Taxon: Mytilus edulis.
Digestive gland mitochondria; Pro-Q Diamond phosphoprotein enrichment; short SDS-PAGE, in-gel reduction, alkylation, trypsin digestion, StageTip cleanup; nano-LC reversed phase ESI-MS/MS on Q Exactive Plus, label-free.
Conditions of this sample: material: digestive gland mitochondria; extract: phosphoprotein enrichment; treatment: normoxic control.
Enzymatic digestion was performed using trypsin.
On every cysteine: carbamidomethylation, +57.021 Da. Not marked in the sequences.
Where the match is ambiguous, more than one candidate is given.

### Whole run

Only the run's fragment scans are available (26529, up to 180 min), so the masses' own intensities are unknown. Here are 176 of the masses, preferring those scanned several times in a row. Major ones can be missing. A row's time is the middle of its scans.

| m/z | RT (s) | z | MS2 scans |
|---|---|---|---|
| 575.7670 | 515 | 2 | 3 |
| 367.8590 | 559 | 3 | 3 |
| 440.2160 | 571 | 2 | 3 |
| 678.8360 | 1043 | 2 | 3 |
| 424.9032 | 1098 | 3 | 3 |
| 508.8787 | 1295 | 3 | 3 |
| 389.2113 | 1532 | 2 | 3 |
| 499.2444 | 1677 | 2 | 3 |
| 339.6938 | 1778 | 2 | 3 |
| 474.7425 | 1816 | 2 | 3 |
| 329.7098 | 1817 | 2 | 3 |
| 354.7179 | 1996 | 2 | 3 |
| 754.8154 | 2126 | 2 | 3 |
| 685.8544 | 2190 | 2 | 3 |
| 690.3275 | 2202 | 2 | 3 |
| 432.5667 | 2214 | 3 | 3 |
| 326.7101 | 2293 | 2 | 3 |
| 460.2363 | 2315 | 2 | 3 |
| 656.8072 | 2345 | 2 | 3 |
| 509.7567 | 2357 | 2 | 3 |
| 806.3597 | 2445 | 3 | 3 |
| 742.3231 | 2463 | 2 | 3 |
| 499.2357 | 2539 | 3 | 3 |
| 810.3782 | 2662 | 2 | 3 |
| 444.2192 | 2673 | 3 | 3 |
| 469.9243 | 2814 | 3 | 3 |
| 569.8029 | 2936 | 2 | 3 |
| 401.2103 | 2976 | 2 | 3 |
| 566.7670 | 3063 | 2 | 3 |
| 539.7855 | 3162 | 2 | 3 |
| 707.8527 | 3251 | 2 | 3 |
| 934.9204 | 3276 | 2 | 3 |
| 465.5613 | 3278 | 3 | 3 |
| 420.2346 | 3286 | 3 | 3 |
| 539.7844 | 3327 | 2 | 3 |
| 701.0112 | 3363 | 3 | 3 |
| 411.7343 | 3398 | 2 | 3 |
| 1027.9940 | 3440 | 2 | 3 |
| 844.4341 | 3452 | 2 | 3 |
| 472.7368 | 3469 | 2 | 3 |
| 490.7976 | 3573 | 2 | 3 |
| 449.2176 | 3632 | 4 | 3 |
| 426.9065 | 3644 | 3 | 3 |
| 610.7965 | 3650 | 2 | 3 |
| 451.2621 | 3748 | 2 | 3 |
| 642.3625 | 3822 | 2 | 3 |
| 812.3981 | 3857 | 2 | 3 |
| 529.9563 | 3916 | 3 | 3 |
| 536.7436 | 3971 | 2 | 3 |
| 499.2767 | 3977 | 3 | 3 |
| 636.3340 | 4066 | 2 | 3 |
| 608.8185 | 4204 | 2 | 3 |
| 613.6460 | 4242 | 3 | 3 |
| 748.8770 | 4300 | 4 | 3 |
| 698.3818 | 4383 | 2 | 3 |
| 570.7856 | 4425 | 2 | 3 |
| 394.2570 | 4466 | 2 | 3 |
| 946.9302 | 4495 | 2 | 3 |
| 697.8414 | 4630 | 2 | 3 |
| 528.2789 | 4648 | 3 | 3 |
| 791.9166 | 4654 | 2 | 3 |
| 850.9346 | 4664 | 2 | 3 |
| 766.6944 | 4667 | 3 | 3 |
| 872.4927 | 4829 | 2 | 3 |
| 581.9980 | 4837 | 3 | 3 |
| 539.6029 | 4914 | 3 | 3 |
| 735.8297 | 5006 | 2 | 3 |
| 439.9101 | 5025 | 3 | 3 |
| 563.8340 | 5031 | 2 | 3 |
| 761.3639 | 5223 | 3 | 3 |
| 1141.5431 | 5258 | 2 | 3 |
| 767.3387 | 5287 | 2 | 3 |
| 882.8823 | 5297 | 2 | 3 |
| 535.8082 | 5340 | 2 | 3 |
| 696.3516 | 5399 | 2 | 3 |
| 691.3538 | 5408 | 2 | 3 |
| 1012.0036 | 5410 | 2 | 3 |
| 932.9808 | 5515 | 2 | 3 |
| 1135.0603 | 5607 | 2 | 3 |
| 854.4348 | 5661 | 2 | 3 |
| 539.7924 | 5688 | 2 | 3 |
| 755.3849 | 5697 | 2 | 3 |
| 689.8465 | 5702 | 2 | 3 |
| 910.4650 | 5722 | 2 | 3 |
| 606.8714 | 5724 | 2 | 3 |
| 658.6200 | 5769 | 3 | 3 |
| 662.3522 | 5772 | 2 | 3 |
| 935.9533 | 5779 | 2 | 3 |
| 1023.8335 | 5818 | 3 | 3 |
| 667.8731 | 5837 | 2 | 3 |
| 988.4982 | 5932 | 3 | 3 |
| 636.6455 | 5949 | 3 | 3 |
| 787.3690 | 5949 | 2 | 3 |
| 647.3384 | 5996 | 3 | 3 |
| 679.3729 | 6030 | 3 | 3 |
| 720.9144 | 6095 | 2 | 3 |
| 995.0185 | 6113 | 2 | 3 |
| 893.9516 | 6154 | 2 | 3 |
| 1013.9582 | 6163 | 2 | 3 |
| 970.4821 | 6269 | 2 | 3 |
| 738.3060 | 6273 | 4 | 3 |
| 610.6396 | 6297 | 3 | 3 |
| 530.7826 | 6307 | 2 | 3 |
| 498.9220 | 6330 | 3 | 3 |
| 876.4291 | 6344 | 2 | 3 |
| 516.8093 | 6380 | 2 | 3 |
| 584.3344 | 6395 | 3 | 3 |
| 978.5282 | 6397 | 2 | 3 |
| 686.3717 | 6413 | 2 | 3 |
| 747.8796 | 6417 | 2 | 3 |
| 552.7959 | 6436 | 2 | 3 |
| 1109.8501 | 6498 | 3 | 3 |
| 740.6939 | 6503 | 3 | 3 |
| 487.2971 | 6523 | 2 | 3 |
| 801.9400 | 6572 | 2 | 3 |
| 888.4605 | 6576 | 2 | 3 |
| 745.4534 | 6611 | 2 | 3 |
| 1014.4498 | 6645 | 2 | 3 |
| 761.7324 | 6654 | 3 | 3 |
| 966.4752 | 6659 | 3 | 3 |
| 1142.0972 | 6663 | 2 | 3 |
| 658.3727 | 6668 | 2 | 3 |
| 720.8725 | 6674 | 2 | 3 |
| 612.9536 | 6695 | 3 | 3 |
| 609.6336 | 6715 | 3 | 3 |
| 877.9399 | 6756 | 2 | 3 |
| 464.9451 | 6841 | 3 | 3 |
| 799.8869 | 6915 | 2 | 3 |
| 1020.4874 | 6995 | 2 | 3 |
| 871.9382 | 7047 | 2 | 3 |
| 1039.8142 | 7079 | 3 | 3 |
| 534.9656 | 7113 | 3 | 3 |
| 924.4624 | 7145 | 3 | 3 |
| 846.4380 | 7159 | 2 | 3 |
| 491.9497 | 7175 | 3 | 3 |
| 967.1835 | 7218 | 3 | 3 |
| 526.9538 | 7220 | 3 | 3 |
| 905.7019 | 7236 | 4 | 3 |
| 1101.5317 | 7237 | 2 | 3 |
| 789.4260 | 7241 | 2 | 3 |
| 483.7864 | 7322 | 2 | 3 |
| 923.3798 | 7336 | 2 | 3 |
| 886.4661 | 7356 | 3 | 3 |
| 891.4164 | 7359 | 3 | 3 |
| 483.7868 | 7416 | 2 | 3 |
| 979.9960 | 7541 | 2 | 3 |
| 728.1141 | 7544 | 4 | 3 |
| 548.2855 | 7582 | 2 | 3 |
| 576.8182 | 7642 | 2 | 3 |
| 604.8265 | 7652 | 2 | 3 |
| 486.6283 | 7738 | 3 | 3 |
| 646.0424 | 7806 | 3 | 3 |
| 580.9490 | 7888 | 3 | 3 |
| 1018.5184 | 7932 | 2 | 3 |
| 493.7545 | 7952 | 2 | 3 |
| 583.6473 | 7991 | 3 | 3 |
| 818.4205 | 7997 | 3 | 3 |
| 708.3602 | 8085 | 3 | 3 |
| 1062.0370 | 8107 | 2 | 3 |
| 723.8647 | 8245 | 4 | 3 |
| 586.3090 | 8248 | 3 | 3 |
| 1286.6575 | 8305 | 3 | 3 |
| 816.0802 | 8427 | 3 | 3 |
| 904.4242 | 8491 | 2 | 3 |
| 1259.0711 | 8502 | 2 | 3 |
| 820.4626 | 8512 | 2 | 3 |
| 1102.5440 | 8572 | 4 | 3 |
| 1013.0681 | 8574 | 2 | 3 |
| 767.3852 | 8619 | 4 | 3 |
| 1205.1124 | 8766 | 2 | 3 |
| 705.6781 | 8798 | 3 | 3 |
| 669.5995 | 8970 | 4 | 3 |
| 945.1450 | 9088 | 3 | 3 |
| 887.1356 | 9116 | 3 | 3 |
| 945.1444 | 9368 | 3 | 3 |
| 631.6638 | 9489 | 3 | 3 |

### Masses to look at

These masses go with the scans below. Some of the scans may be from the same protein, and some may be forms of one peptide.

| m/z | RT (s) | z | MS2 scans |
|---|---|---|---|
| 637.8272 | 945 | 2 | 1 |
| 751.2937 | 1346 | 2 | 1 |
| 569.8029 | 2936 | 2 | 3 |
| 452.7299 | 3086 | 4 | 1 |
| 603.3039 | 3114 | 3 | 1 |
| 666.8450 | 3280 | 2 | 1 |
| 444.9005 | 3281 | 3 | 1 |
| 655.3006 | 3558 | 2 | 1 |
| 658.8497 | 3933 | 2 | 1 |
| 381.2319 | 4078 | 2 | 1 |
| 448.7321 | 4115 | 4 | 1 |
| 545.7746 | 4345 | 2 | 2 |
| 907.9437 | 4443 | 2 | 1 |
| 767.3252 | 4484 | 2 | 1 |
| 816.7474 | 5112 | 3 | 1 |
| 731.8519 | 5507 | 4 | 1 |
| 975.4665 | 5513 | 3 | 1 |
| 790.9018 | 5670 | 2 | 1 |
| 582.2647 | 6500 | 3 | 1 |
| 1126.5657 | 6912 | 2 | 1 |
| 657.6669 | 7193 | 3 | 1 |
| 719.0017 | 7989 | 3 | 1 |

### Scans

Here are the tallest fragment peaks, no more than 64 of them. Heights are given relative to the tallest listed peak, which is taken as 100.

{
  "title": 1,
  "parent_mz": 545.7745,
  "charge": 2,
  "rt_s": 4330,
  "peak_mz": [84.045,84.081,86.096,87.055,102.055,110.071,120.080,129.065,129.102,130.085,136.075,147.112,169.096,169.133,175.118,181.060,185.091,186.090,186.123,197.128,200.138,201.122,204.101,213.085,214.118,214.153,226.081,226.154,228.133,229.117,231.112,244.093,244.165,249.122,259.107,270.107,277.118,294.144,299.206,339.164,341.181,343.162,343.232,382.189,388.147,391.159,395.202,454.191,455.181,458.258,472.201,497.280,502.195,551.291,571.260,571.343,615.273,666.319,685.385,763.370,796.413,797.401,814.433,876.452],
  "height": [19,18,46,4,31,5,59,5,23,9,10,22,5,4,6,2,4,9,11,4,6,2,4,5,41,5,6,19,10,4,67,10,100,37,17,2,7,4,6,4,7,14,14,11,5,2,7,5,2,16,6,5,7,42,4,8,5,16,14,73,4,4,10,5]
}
Putative peptide: EFENIDVPK
Probability: 0.99
Alternative assignments: none found
Source protein: DUOX (MEDL_49122, A0A8S3TSJ0)
Fragment ions:
y1 +K: 147.11
y2 +P: 244.17
y3 +V: 343.23
y4 +D: 458.26
y5 +I: 571.34
y6 +N: 685.39
y7 +E: 814.43
b2 +EF: 277.12
y1-18: 129.10
y1-17: 130.09
y2-18: 226.15
y7-18: 796.41
y7-17: 797.40
b2-18: 259.11
b3-18: 388.15
b4-18: 502.20
b5-18: 615.27
a1: 102.06
a2: 249.12
int. VP-28: 169.13
int. VP: 197.13
int. NI-28: 200.14
int. ID-28: 201.12
int. EN-18: 226.08
int. NI: 228.13
int. ID: 229.12
int. EN: 244.09
int. NID: 343.16
int. FEN: 391.16
int. ENID: 472.20
immonium E-18: 84.05
immonium K-17: 84.08
immonium L/I: 86.10
immonium N: 87.06
immonium F: 120.08

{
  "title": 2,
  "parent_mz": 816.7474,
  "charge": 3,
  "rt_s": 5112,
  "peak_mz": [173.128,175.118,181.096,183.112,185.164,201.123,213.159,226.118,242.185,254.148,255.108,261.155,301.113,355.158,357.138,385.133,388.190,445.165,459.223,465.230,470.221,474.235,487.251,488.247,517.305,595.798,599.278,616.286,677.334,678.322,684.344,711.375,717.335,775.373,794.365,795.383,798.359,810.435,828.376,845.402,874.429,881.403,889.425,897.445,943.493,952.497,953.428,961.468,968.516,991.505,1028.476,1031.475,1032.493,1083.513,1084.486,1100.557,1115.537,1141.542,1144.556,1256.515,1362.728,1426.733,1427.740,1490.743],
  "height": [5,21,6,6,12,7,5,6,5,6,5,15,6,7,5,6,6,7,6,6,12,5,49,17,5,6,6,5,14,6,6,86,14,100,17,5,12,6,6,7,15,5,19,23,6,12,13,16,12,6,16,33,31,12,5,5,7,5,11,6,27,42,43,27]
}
Putative peptide: GSQGDVTSLKPTLMASVPQIM(+15.99)DR selected as M+1
Probability: 0.90
Alternative assignments: none found
Source protein: long-chain-fatty-acid--CoA ligase (MEDL_7214, A0A8S3Q9C2)
Fragment ions:
y1 +R: 175.12
y5: 678.32
y6 +P: 775.37
y6^2: 388.19
y8 +SV: 961.47
y17^2: 952.50
b5: 445.17
b9: 845.40
b10^2 +K: 487.25
y6-64: 711.38
y9-64: 968.52
y17-18^2: 943.49
b3-18: 255.11
b9-17: 828.38
int. QGD: 301.11

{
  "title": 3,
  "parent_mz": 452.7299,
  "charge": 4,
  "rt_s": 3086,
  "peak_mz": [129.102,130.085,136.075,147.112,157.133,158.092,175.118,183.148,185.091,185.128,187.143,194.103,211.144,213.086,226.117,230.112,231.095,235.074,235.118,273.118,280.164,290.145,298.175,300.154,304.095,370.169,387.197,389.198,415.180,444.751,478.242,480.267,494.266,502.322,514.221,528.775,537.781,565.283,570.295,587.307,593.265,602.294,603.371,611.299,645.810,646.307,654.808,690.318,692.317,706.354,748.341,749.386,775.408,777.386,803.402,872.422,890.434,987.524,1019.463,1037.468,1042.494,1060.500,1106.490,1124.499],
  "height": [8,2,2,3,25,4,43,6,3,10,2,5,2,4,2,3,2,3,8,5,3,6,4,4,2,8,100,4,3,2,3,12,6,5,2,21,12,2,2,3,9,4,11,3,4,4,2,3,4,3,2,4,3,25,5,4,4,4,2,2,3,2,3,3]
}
Putative peptide: ALDDKPHPISM(+15.99)SLPDR
Probability: 0.99
Alternative assignments: none found
Source protein: DUOX (MEDL_49122, A0A8S3TSJ0)
Fragment ions:
y1 +R: 175.12
y2 +D: 290.15
y3 +P: 387.20
y3^2: 194.10
y5 +SL: 587.31
b2 +AL: 185.13
b3 +D: 300.15
b4 +D: 415.18
b7 +KPH: 777.39
b7^2: 389.20
b9 +PI: 987.52
b9^2: 494.27
b10^2 +S: 537.78
b11^2 +M(+15.99): 611.30
b12^2 +S: 654.81
y1-17: 158.09
y2-17: 273.12
y3-17: 370.17
b10-18^2: 528.78
b11-18^2: 602.29
b12-18^2: 645.81
b12-17^2: 646.31
a2: 157.13
a7: 749.39
int. PI-28: 183.15
int. PD-28: 185.09
int. PI: 211.14
int. PD: 213.09
int. SM(+15.99): 235.07
int. PH: 235.12
int. PIS-18: 280.16
int. PIS: 298.18
int. DKPH: 478.24

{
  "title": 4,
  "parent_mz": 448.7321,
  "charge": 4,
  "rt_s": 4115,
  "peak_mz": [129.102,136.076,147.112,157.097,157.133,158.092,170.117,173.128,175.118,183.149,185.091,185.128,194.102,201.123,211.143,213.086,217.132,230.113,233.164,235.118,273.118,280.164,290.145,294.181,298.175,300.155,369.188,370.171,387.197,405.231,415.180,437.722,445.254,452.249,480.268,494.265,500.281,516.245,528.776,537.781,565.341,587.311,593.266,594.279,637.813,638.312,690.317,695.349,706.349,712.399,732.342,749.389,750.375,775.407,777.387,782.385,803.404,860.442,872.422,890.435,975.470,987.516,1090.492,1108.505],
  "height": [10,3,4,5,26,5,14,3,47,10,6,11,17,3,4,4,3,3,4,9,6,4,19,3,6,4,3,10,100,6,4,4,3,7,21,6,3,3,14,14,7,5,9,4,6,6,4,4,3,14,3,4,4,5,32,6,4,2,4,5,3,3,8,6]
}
Compared with scan 3, this peptide measures about 15.99 Da lighter. Recurring here: that scan's b9, b9^2, b10^2, y1, y2, y3, y3^2 and y5.
Putative peptide: ALDDKPHPISMSLPDR
Probability: 0.99
Alternative assignments: none found
Source protein: DUOX (MEDL_49122, A0A8S3TSJ0)
Fragment ions:
y1 +R: 175.12
y2 +D: 290.15
y3 +P: 387.20
y3^2: 194.10
y4 +L: 500.28
y5 +S: 587.31
b2 +AL: 185.13
b3 +D: 300.16
b4 +D: 415.18
b7 +KPH: 777.39
b8^2 +P: 437.72
b9 +I: 987.52
b9^2: 494.27
b10^2 +S: 537.78
y1-17: 158.09
y2-17: 273.12
y3-18: 369.19
y3-17: 370.17
b10-18^2: 528.78
b12-18^2: 637.81
a2: 157.13
a7: 749.39
int. IS-28: 173.13
int. PI-28: 183.15
int. PD-28: 185.09
int. IS: 201.12
int. PI: 211.14
int. PD: 213.09
int. PH: 235.12
int. PIS-18: 280.16
int. PIS: 298.18
int. PHPI: 445.25
int. PISMS: 516.25
b12-18^2 isotope: 638.31

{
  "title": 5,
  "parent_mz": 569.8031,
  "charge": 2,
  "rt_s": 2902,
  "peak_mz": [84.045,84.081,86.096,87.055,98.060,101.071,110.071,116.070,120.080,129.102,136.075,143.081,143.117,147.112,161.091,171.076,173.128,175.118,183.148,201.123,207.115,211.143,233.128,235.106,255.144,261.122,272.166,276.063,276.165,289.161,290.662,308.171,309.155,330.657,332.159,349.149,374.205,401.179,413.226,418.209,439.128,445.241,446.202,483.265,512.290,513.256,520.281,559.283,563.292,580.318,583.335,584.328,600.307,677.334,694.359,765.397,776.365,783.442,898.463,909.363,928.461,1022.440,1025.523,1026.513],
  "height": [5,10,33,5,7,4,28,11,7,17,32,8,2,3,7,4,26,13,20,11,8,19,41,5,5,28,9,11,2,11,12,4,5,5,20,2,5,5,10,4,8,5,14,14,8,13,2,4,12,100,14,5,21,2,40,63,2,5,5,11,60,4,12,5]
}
Putative peptide: LPYANPPNPR
Probability: 0.99
Alternative assignments: none found
Source protein: DUOX (MEDL_49122, A0A8S3TSJ0)
Fragment ions:
y1 +R: 175.12
y4 +PNP: 483.27
y5 +P: 580.32
y5^2: 290.66
y6 +N: 694.36
y7 +A: 765.40
y8 +Y: 928.46
y9^2 +P: 513.26
b2 +LP: 211.14
b3 +Y: 374.21
b4 +A: 445.24
b5 +N: 559.28
y2-17: 255.14
y5-17: 563.29
y6-17: 677.33
a2: 183.15
int. PY-28: 233.13
int. YA: 235.11
int. PY: 261.12
int. NPP: 309.16
int. PYA: 332.16
int. YAN: 349.15
int. PYAN: 446.20
immonium L/I: 86.10
immonium N: 87.06
immonium Y: 136.08

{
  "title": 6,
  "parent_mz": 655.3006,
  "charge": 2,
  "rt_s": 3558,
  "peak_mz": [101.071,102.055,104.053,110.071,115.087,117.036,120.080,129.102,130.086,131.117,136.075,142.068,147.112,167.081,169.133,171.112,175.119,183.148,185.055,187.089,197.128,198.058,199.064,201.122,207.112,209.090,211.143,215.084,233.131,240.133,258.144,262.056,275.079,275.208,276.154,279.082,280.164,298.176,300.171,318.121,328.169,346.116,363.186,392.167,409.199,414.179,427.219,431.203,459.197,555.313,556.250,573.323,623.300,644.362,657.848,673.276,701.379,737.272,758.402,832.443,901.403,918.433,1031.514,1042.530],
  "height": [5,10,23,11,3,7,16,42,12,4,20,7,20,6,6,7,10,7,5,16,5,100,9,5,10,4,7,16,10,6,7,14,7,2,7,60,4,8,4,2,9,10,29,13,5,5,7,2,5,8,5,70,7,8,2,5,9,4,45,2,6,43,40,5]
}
Putative peptide: MM(+15.99)LCGGAPLSEK
Probability: 0.80
Alternative assignments: M(+15.99)MLCGGAPLSEK [0.20]
The peaks do not settle the modification site.
Source protein: long-chain-fatty-acid--CoA ligase (MEDL_7214, A0A8S3Q9C2)
Fragment ions (best match):
y1 +K: 147.11
y2 +E: 276.15
y3 +S: 363.19
y5 +PL: 573.32
y6 +A: 644.36
y7 +G: 701.38
y8 +G: 758.40
y9 +C: 918.43
y10 +L: 1031.51
b2 +MM(+15.99): 279.08
b3 +L: 392.17
b7: 737.27
y1-18: 129.10
y1-17: 130.09
y2-18: 258.14
y5-18: 555.31
y9-17: 901.40
b2-64: 215.08
b3-64: 328.17
b7-64: 673.28
p-64^2: 623.30
int. PL-28: 183.15
int. LS: 201.12
int. PL: 211.14
int. CGG: 275.08
int. PLS-18: 280.16
int. PLS: 298.18
int. CGGA: 346.12
int. PLSE: 427.22
immonium E: 102.06
immonium M: 104.05

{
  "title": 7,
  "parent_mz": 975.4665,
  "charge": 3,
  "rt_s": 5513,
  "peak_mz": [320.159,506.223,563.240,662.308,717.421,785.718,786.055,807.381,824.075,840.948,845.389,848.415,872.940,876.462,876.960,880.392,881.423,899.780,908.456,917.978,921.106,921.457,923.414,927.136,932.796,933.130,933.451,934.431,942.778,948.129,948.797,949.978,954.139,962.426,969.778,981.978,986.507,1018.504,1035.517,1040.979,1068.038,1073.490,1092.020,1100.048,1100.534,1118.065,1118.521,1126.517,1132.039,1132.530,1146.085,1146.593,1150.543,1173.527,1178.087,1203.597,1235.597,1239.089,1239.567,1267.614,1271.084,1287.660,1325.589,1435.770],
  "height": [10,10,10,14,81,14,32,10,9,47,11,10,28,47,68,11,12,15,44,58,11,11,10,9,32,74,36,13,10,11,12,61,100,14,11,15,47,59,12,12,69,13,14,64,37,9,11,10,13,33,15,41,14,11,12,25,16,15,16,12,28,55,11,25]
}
Putative peptide: VGYADGVYHM(+15.99)AGPM(+15.99)RPNPFDISSAALR
Probability: 0.90
Alternative assignments: none found
Source protein: DUOX (MEDL_49122, A0A8S3TSJ0)
Fragment ions:
y7: 717.42
y12: 1287.66
y16^2: 872.94
y17^2 +A: 908.46
y18^2 +M(+15.99): 981.98
y20^2 +YH: 1132.04
y23^2 +DGV: 1267.61
b3 +VGY: 320.16
b5 +AD: 506.22
b6 +G: 563.24
b7 +V: 662.31
b9 +YH: 962.43
y17-64^2: 876.46
y18-64^2: 949.98
y23-64^2: 1235.60
b12-64: 1173.53
a9: 934.43
p-17^3: 969.78
y17-64^2 isotope: 876.96

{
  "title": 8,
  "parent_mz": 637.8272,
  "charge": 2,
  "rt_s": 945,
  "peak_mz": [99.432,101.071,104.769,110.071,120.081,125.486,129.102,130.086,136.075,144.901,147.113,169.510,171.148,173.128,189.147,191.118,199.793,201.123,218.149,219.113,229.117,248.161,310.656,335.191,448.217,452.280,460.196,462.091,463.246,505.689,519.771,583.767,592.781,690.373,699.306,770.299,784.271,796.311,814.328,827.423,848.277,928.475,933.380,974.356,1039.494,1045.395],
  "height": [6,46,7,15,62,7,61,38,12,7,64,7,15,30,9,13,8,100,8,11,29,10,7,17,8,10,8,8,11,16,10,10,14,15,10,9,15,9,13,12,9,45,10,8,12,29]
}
Putative peptide: FAQTHNLQSTK
Probability: 0.99
Alternative assignments: none found
Source protein: Coiled-coil domain-containing protein 81 (MEDL_35641, A0A8S3SV20)
Fragment ions:
y1 +K: 147.11
y2 +T: 248.16
y3 +S: 335.19
y4 +Q: 463.25
y6 +NL: 690.37
y7 +H: 827.42
y8 +T: 928.48
b2 +FA: 219.11
b4 +QT: 448.22
b6 +HN: 699.31
y1-18: 129.10
y1-17: 130.09
y9-17: 1039.49
y9-18^2: 519.77
a2: 191.12
immonium Q: 101.07
immonium H: 110.07
immonium F: 120.08

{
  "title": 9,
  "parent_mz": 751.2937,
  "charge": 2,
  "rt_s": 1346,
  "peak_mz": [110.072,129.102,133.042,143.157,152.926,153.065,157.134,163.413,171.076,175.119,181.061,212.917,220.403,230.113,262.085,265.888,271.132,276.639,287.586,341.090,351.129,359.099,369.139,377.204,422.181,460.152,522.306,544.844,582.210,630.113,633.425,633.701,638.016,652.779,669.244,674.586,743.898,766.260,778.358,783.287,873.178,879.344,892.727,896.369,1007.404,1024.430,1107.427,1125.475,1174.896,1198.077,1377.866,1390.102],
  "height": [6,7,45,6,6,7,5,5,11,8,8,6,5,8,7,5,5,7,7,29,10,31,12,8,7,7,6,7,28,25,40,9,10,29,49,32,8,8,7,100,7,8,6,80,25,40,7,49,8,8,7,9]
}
Putative peptide: ESCTQINSCSCR
Probability: 0.99
Alternative assignments: none found
Source protein: Autophagy-related protein 27 (MEDL_60943, A0A8S3UVA6)
Fragment ions:
y1 +R: 175.12
y3 +SC: 422.18
y4 +C: 582.21
y5 +S: 669.24
y6 +N: 783.29
y7 +I: 896.37
y8 +Q: 1024.43
y9 +T: 1125.48
y6-17: 766.26
y7-17: 879.34
y8-17: 1007.40
b3-18: 359.10
b4-18: 460.15
int. TQ: 230.11
int. CT: 262.09
immonium C(cam): 133.04

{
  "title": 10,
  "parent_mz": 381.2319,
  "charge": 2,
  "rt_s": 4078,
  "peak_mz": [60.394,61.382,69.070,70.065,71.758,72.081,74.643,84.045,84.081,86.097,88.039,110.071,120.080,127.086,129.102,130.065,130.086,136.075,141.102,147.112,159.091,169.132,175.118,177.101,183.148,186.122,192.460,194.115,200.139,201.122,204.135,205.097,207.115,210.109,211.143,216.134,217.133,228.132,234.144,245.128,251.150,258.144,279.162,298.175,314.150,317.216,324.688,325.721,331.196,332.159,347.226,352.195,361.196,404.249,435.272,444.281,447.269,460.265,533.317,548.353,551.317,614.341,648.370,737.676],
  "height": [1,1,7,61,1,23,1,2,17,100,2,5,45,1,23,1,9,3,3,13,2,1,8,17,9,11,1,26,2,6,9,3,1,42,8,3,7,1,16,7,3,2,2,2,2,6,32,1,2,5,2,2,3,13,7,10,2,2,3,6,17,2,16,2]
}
Putative peptide: IPFSLGK
Probability: 0.95
Alternative assignments: none found
Source protein: XRCC6 (MEDL_9373, A0A8S3QCH0)
Fragment ions:
y1 +K: 147.11
y2 +G: 204.14
y3 +L: 317.22
y4 +S: 404.25
y5 +F: 551.32
y6 +P: 648.37
y6^2: 324.69
b2 +IP: 211.14
y1-18: 129.10
y1-17: 130.09
y2-18: 186.12
y4-17^2: 194.12
a2: 183.15
int. SL: 201.12
int. PF-28: 217.13
int. PF: 245.13
int. SLG: 258.14
int. PFS-18: 314.15
int. PFS: 332.16
immonium P: 70.07
immonium K-17: 84.08
immonium L/I: 86.10
immonium F: 120.08

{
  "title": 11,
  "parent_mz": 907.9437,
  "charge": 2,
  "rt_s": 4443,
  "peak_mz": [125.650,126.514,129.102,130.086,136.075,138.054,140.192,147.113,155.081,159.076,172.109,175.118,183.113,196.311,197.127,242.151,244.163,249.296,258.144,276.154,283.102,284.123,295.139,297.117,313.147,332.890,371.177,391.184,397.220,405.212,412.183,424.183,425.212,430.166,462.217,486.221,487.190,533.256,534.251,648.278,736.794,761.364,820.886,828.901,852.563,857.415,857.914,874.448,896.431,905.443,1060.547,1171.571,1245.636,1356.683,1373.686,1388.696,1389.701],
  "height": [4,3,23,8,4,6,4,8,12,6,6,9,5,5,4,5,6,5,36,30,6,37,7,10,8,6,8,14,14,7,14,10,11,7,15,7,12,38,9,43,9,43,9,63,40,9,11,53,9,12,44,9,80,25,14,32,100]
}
Putative peptide: TGPGEQGQSVILDAADEK
Probability: 0.99
Alternative assignments: none found
Source protein: Polypeptide N-acetylgalactosaminyltransferase (MEDL_68085, A0A8S3VJ61)
Fragment ions:
y1 +K: 147.11
y2 +E: 276.15
y3 +D: 391.18
y4 +A: 462.22
y5 +A: 533.26
y6 +D: 648.28
y7 +L: 761.36
y8 +I: 874.45
y10 +SV: 1060.55
y12 +GQ: 1245.64
y13 +Q: 1373.69
y16^2 +PGE: 828.90
y17^2 +G: 857.42
b2 +TG: 159.08
b4 +PG: 313.15
y1-18: 129.10
y1-17: 130.09
y2-18: 258.14
y11-17: 1171.57
b4-18: 295.14
b5-18: 424.18
int. GP: 155.08
int. PGE: 284.12
int. PGEQ: 412.18
y17^2 isotope: 857.91

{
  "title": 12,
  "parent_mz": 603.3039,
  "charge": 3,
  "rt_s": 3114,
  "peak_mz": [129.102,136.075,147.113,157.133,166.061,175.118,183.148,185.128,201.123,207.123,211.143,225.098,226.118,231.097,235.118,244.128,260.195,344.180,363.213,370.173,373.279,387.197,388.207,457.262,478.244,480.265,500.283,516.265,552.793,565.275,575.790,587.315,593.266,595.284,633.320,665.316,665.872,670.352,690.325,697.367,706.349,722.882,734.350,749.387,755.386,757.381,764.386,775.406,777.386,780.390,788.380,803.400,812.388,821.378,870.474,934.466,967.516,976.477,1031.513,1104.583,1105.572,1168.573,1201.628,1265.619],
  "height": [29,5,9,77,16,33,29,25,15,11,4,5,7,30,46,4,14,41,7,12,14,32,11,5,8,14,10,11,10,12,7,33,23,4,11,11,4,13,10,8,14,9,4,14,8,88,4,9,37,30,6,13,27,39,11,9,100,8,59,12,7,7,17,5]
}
Same neutral mass as scan 3, in a different charge state and at about the same time. Recurring here: that scan's b2, b7, y1, y3 and y5.
Putative peptide: ALDDKPHPISM(+15.99)SLPDR
Probability: 0.99
Alternative assignments: none found
Source protein: DUOX (MEDL_49122, A0A8S3TSJ0)
Fragment ions:
y1 +R: 175.12
y3 +PD: 387.20
y4 +L: 500.28
y5 +S: 587.32
y6 +M(+15.99): 734.35
y7 +S: 821.38
y8 +I: 934.47
y9 +P: 1031.51
y9^2: 516.27
y10 +H: 1168.57
y11 +P: 1265.62
y11^2: 633.32
y12^2 +K: 697.37
y14^2 +DD: 812.39
b2 +AL: 185.13
b7: 777.39
y3-17: 370.17
y6-64: 670.35
y7-64: 757.38
y9-64: 967.52
y10-64: 1104.58
y10-18^2: 575.79
y11-64: 1201.63
y14-64^2: 780.39
y14-18^2: 803.40
a2: 157.13
a7: 749.39
int. KPH: 363.21

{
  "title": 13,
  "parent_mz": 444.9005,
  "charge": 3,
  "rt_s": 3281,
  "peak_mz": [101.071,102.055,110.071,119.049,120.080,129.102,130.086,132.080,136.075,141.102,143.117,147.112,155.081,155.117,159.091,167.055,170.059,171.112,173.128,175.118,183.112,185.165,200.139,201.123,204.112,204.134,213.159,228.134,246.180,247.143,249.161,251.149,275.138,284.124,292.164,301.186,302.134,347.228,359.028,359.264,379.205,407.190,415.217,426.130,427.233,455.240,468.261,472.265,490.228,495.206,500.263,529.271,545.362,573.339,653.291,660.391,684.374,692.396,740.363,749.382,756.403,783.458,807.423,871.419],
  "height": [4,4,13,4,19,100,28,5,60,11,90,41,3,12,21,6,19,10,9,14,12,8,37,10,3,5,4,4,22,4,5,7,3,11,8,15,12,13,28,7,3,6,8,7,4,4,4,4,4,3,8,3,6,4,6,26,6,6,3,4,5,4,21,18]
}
Putative peptide: GLYKDYM(+15.99)VTVK
Probability: 0.99
Alternative assignments: none found
Source protein: ATP1B (MEDL_63627, A0A8S3V676)
Fragment ions:
y1 +K: 147.11
y2 +V: 246.18
y3 +T: 347.23
y7: 871.42
y8^2 +K: 500.26
b2 +GL: 171.11
b6: 740.36
y1-18: 129.10
y1-17: 130.09
y6-64: 692.40
y7-64: 807.42
y8-64^2: 468.26
a2: 143.12
int. YKD: 407.19
int. DYM(+15.99): 426.13
immonium Y: 136.08

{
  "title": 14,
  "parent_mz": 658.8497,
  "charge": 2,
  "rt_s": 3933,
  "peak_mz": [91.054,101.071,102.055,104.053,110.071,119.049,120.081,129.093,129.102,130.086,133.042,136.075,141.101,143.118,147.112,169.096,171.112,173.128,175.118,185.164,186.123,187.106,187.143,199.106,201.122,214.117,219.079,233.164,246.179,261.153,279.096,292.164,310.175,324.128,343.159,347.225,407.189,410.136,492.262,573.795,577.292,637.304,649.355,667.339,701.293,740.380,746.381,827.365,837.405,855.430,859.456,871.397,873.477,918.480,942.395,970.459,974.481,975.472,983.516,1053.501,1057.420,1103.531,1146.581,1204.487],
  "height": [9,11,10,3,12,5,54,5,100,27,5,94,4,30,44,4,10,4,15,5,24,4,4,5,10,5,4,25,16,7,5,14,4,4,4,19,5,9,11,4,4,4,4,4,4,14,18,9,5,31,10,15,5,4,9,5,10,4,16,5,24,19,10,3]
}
Against scan 13, this peptide measures about 15.99 Da lighter. Recurring here: that scan's b2, y1, y2 and y3. Shifted by that mass, divided by the ion's charge: scan 13's y7 to 855.43, y8^2 to 492.26.
Putative peptide: GLYKDYMVTVK
Probability: 0.99
Alternative assignments: none found
Source protein: ATP1B (MEDL_63627, A0A8S3V676)
Fragment ions:
y1 +K: 147.11
y2 +V: 246.18
y3 +T: 347.23
y7: 855.43
y8 +K: 983.52
y8^2: 492.26
y9 +Y: 1146.58
y9^2: 573.80
b2 +GL: 171.11
b5 +YKD: 577.29
b7 +YM: 871.40
b8 +V: 970.46
y1-18: 129.10
y1-17: 130.09
y7-18: 837.41
b9-18: 1053.50
a2: 143.12
int. VT-28: 173.13
int. VT: 201.12
int. DY: 279.10
int. YK: 292.16
int. YKD: 407.19
int. DYM: 410.14
immonium M: 104.05
immonium Y: 136.08

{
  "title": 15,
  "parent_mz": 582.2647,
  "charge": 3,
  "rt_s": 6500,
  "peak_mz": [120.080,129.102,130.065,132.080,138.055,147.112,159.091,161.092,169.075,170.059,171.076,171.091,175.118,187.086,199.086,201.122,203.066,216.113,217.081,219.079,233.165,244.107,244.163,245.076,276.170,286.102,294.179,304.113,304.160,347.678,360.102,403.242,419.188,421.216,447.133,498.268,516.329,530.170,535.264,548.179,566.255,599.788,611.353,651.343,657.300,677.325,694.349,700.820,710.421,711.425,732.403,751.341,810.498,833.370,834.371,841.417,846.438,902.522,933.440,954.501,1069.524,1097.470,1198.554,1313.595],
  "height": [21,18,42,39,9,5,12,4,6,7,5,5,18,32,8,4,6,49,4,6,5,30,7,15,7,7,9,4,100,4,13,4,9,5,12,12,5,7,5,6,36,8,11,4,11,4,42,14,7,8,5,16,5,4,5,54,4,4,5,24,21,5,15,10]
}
Putative peptide: GWTSDEDLFKFDER
Probability: 0.98
Alternative assignments: none found
Source protein: DUOX (MEDL_49122, A0A8S3TSJ0)
Fragment ions:
y1 +R: 175.12
y2 +E: 304.16
y3 +D: 419.19
y4 +F: 566.26
y5 +K: 694.35
y5^2: 347.68
y6 +F: 841.42
y6^2: 421.22
y7 +L: 954.50
y8 +D: 1069.52
y8^2: 535.26
y9^2 +E: 599.79
y10 +D: 1313.60
y10^2: 657.30
y11^2 +S: 700.82
y12^2 +T: 751.34
b2 +GW: 244.11
y5-17: 677.33
a2: 216.11
int. SD: 203.07
int. DE-28: 217.08
int. DE: 245.08
int. FK: 276.17
int. TSD-18: 286.10
int. TSD: 304.11
int. DED: 360.10
int. SDED: 447.13
immonium F: 120.08
immonium W: 159.09
Looks chimeric with: AM(+15.99)IEKDEVVVIGFFK/3 at m/z 580.98, with y1 147.11, b2 219.08, y2 294.18, y4 498.27, y5 611.35, y6 710.42, b7 833.37

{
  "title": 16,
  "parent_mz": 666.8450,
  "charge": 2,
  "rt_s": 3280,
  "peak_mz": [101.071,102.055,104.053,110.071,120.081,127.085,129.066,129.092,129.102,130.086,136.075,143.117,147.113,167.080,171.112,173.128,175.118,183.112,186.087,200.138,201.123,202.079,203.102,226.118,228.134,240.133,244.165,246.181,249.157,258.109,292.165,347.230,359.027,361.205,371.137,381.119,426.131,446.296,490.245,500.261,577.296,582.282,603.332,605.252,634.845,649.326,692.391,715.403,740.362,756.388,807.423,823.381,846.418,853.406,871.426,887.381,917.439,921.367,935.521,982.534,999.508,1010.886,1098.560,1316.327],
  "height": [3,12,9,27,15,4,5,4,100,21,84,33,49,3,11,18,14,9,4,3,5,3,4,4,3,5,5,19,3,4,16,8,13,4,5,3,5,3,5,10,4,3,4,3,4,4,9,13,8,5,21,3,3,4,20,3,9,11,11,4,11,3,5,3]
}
The same neutral mass as scan 13, at another charge and at about the same time. Recurring here: scan 13's b2, b6, y1, y2, y3, y7 and y8^2.
Putative peptide: GLYKDYM(+15.99)VTVK
Probability: 0.99
Alternative assignments: none found
Source protein: ATP1B (MEDL_63627, A0A8S3V676)
Fragment ions:
y1 +K: 147.11
y2 +V: 246.18
y3 +T: 347.23
y4 +V: 446.30
y6 +YM(+15.99): 756.39
y7 +D: 871.43
y8 +K: 999.51
y8^2: 500.26
b2 +GL: 171.11
b5 +YKD: 577.30
b6 +Y: 740.36
b7 +M(+15.99): 887.38
y1-18: 129.10
y1-17: 130.09
y6-64: 692.39
y7-64: 807.42
y7-18: 853.41
y8-64: 935.52
a2: 143.12
p-64^2: 634.85
int. VT-28: 173.13
int. VT-18: 183.11
int. VT: 201.12
int. YK: 292.17
int. DYM(+15.99): 426.13
immonium M: 104.05
immonium Y: 136.08

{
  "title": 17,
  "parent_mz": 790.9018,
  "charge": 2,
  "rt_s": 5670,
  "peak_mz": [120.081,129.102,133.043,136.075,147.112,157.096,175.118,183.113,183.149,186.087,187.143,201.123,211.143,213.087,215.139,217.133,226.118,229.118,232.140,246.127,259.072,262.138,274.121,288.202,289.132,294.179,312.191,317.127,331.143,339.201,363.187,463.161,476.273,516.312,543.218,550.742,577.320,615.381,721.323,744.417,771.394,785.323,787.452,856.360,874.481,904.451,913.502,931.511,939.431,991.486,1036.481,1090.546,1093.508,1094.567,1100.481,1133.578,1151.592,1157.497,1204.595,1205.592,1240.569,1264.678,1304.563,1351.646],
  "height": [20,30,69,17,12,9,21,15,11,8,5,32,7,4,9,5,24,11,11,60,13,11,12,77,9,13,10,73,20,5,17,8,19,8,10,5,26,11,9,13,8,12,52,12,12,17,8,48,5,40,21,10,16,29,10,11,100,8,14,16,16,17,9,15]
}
Putative peptide: GVCIGYGSPLTLTDK
Probability: 0.99
Alternative assignments: none found
Source protein: long-chain-fatty-acid--CoA ligase (MEDL_7214, A0A8S3Q9C2)
Fragment ions:
y1 +K: 147.11
y2 +D: 262.14
y3 +T: 363.19
y4 +L: 476.27
y5 +T: 577.32
y7 +PL: 787.45
y8 +S: 874.48
y9 +G: 931.51
y10 +Y: 1094.57
y11 +G: 1151.59
y12 +I: 1264.68
b2 +GV: 157.10
b3 +C: 317.13
y9-18: 913.50
y11-18: 1133.58
a2: 129.10
a3: 289.13
int. PLT-18: 294.18
int. PLT: 312.19
int. CIG: 331.14
immonium C(cam): 133.04
immonium Y: 136.08

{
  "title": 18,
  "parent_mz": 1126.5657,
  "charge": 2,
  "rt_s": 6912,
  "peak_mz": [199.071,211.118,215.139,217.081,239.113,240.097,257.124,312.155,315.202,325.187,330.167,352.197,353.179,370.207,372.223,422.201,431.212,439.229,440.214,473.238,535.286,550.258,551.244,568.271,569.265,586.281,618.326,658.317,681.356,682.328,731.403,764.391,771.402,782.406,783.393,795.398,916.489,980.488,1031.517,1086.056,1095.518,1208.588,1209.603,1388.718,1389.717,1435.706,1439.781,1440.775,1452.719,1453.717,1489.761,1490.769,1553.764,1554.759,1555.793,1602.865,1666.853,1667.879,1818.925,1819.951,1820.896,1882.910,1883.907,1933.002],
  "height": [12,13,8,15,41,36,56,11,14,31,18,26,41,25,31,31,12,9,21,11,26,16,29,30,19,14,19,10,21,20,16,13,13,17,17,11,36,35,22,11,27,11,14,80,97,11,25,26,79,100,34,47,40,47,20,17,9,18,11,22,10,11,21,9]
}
Putative peptide: QQISEITPFIDGQLM(+15.99)YGPAK
Probability: 0.99
Alternative assignments: none found
Source protein: DUOX (MEDL_49122, A0A8S3TSJ0)
Fragment ions:
y3 +PAK: 315.20
y4 +G: 372.22
y5 +Y: 535.29
y6 +M(+15.99): 682.33
y7 +L: 795.40
y9 +GQ: 980.49
y10 +D: 1095.52
y11 +I: 1208.59
y13 +PF: 1452.72
y14 +T: 1553.76
y15 +I: 1666.85
y17 +SE: 1882.91
b2 +QQ: 257.12
b3 +I: 370.21
b5 +SE: 586.28
y6-64: 618.33
y7-64: 731.40
y9-64: 916.49
y10-64: 1031.52
y13-64: 1388.72
y13-17: 1435.71
y14-64: 1489.76
y17-64: 1818.93
b2-18: 239.11
b2-17: 240.10
b3-18: 352.20
b3-17: 353.18
b4-18: 439.23
b4-17: 440.21
b5-18: 568.27
b6-18: 681.36
b7-18: 782.41
b7-17: 783.39
int. SE-18: 199.07
int. IT: 215.14
int. SE: 217.08
int. ISE-18: 312.16
int. ISE: 330.17
int. SEIT: 431.21
int. PFID: 473.24
int. PFIDGQ: 658.32
y13-64 isotope: 1389.72
y13 isotope: 1453.72
y14-64 isotope: 1490.77
y14 isotope: 1554.76
y17 isotope: 1883.91

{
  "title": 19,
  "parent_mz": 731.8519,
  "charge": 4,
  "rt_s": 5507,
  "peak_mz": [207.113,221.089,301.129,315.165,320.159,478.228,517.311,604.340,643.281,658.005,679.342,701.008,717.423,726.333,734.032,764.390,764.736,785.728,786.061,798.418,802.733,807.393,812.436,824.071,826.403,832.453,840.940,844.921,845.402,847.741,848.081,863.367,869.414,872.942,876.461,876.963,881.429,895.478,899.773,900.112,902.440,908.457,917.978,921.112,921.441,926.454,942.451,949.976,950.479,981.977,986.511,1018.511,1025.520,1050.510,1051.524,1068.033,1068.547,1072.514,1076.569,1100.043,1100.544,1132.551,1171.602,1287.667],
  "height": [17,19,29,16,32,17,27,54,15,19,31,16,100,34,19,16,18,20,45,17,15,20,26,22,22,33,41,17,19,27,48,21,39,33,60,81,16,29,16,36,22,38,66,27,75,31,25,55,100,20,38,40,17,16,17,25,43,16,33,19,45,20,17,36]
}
Same neutral mass as scan 7, in a different charge state and at about the same time. The peaks in common include that scan's b3, y7, y12, y16^2, y17^2 and y18^2.
Putative peptide: VGYADGVYHM(+15.99)AGPM(+15.99)RPNPFDISSAALR
Probability: 0.99
Alternative assignments: none found
Source protein: DUOX (MEDL_49122, A0A8S3TSJ0)
Fragment ions:
y5: 517.31
y6 +S: 604.34
y7 +I: 717.42
y8 +D: 832.45
y10 +PF: 1076.57
y12 +PN: 1287.67
y16^2: 872.94
y17^2 +A: 908.46
y18^2 +M(+15.99): 981.98
y19^2 +H: 1050.51
y23^3: 845.40
y26^3 +GYA: 942.45
b3 +VGY: 320.16
y16-64^2: 840.94
y17-64^2: 876.46
y18-64^2: 949.98
y19-64^2: 1018.51
y17-64^2 isotope: 876.96
y18-64^2 isotope: 950.48

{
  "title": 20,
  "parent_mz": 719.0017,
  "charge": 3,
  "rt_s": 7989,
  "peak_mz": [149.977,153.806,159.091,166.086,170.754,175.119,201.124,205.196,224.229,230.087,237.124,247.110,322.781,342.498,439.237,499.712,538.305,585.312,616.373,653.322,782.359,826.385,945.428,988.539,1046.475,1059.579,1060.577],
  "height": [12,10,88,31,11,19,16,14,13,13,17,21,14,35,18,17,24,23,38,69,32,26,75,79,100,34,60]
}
Putative peptide: VM(+15.99)LGDYNWLTYEDVYTR selected as M+1
Probability: 0.98
Alternative assignments: none found
Source protein: long-chain-fatty-acid--CoA ligase (MEDL_7214, A0A8S3Q9C2)
Fragment ions:
y1 +R: 175.12
y3 +YT: 439.24
y4 +V: 538.31
y5 +D: 653.32
y6 +E: 782.36
y7 +Y: 945.43
y8 +T: 1046.48
b2 +VM(+15.99): 247.11
immonium W: 159.09

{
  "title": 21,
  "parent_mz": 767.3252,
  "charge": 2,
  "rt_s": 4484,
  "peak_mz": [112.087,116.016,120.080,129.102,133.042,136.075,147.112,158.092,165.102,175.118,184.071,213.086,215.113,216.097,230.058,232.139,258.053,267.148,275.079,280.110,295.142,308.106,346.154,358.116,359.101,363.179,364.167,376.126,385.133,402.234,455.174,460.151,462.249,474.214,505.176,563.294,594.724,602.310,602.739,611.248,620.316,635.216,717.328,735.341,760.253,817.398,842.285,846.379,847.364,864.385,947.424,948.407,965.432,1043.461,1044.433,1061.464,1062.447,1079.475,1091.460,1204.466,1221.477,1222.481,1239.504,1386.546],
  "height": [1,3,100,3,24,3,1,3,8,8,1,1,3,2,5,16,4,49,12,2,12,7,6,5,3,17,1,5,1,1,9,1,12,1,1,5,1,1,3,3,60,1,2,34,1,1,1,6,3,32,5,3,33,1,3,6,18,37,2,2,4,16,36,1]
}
Putative peptide: FFCNTEDGTVMGR
Probability: 0.99
Alternative assignments: none found
Source protein: ATP1B (MEDL_63627, A0A8S3V676)
Fragment ions:
y1 +R: 175.12
y2 +G: 232.14
y3 +M: 363.18
y4 +V: 462.25
y5 +T: 563.29
y6 +G: 620.32
y7 +D: 735.34
y8 +E: 864.39
y9 +T: 965.43
y10 +N: 1079.48
y11 +C: 1239.50
b2 +FF: 295.14
b3 +C: 455.17
y1-17: 158.09
y2-17: 215.11
y3-17: 346.15
y6-18: 602.31
y7-18: 717.33
y8-18: 846.38
y8-17: 847.36
y9-18: 947.42
y9-17: 948.41
y9-18^2: 474.21
y10-18: 1061.46
y10-17: 1062.45
y11-17: 1222.48
y11-18^2: 611.25
a2: 267.15
int. NT: 216.10
int. CN: 275.08
int. FC-28: 280.11
int. FC: 308.11
int. CNT-18: 358.12
int. CNT: 376.13
immonium R-17: 112.09
immonium F: 120.08
immonium C(cam): 133.04

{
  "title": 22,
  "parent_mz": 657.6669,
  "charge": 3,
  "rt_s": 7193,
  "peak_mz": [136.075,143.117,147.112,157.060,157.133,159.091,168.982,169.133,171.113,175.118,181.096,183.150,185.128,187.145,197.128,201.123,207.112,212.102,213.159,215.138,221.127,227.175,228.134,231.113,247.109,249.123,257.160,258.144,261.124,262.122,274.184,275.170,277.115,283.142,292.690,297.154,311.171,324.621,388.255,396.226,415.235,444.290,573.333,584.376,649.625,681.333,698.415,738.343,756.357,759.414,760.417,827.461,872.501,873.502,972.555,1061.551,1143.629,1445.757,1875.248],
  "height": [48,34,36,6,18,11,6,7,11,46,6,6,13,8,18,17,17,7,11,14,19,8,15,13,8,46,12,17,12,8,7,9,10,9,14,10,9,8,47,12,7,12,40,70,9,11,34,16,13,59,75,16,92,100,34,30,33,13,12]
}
Putative peptide: LAFTFNSESFENPVLQK
Probability: 0.99
Alternative assignments: none found
Source protein: XRCC6 (MEDL_9373, A0A8S3QCH0)
Fragment ions:
y1 +K: 147.11
y2 +Q: 275.17
y3 +L: 388.26
y5 +PV: 584.38
y5^2: 292.69
y6 +N: 698.42
y7 +E: 827.46
y9 +SF: 1061.55
b2 +LA: 185.13
y2-18: 257.16
y2-17: 258.14
b4-18: 415.24
a2: 157.13
int. NPV: 311.17
Looks chimeric with: GLGNVLWEAVVR/2 at m/z 656.87, with b2 171.11, y1 175.12, b3 228.13, y2 274.18, y4 444.29, y5 573.33, y6 759.41, y7 872.50

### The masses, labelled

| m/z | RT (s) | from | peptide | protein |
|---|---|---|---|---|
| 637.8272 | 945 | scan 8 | FAQTHNLQSTK | Coiled-coil domain-containing protein 81 (A0A8S3SV20) |
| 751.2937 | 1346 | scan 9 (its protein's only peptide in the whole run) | ESCTQINSCSCR | Autophagy-related protein 27 (A0A8S3UVA6) (rests on one peptide) |
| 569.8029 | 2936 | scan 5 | LPYANPPNPR | DUOX (A0A8S3TSJ0) |
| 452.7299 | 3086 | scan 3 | ALDDKPHPISM(+15.99)SLPDR | DUOX (A0A8S3TSJ0) |
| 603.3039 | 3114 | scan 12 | ALDDKPHPISM(+15.99)SLPDR | DUOX (A0A8S3TSJ0) |
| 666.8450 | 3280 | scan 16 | GLYKDYM(+15.99)VTVK | ATP1B (A0A8S3V676) |
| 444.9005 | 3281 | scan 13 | GLYKDYM(+15.99)VTVK | ATP1B (A0A8S3V676) |
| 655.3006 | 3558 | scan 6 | MM(+15.99)LCGGAPLSEK (site uncertain) | long-chain-fatty-acid--CoA ligase (A0A8S3Q9C2) |
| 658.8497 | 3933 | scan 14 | GLYKDYMVTVK | ATP1B (A0A8S3V676) |
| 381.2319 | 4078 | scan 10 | IPFSLGK | XRCC6 (A0A8S3QCH0) |
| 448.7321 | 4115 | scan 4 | ALDDKPHPISMSLPDR | DUOX (A0A8S3TSJ0) |
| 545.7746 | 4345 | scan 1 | EFENIDVPK | DUOX (A0A8S3TSJ0) |
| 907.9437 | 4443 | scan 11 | TGPGEQGQSVILDAADEK | Polypeptide N-acetylgalactosaminyltransferase (A0A8S3VJ61) |
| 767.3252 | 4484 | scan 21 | FFCNTEDGTVMGR | ATP1B (A0A8S3V676) |
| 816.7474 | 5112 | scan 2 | GSQGDVTSLKPTLMASVPQIM(+15.99)DR selected as M+1 | long-chain-fatty-acid--CoA ligase (A0A8S3Q9C2) |
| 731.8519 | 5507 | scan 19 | VGYADGVYHM(+15.99)AGPM(+15.99)RPNPFDISSAALR | DUOX (A0A8S3TSJ0) |
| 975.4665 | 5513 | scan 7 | VGYADGVYHM(+15.99)AGPM(+15.99)RPNPFDISSAALR | DUOX (A0A8S3TSJ0) |
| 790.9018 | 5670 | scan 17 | GVCIGYGSPLTLTDK | long-chain-fatty-acid--CoA ligase (A0A8S3Q9C2) |
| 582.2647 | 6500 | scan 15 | GWTSDEDLFKFDER | DUOX (A0A8S3TSJ0) |
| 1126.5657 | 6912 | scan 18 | QQISEITPFIDGQLM(+15.99)YGPAK | DUOX (A0A8S3TSJ0) |
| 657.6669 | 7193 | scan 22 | LAFTFNSESFENPVLQK | XRCC6 (A0A8S3QCH0) |
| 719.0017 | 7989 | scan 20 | VM(+15.99)LGDYNWLTYEDVYTR selected as M+1 | long-chain-fatty-acid--CoA ligase (A0A8S3Q9C2) |

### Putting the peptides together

- Scans 1, 3, 4, 5, 7, 12, 15, 18 and 19: 6 peptides of DUOX (MEDL_49122, A0A8S3TSJ0). These scans cover residues 55-81, 118-126, 161-180, 196-211, 216-225 and 276-289 of its 329 residues.
- Scans 2, 6, 17 and 20: 4 peptides of long-chain-fatty-acid--CoA ligase (MEDL_7214, A0A8S3Q9C2). These scans cover residues 114-130, 334-348, 355-377 and 435-446 of its 706 residues.
- Scans 10 and 22: 2 peptides of XRCC6 (MEDL_9373, A0A8S3QCH0). These scans cover residues 107-113 and 284-300 of its 682 residues.
- Scans 13, 14, 16 and 21: 2 peptides of ATP1B (MEDL_63627, A0A8S3V676). These scans cover residues 19-31 and 205-215 of its 226 residues.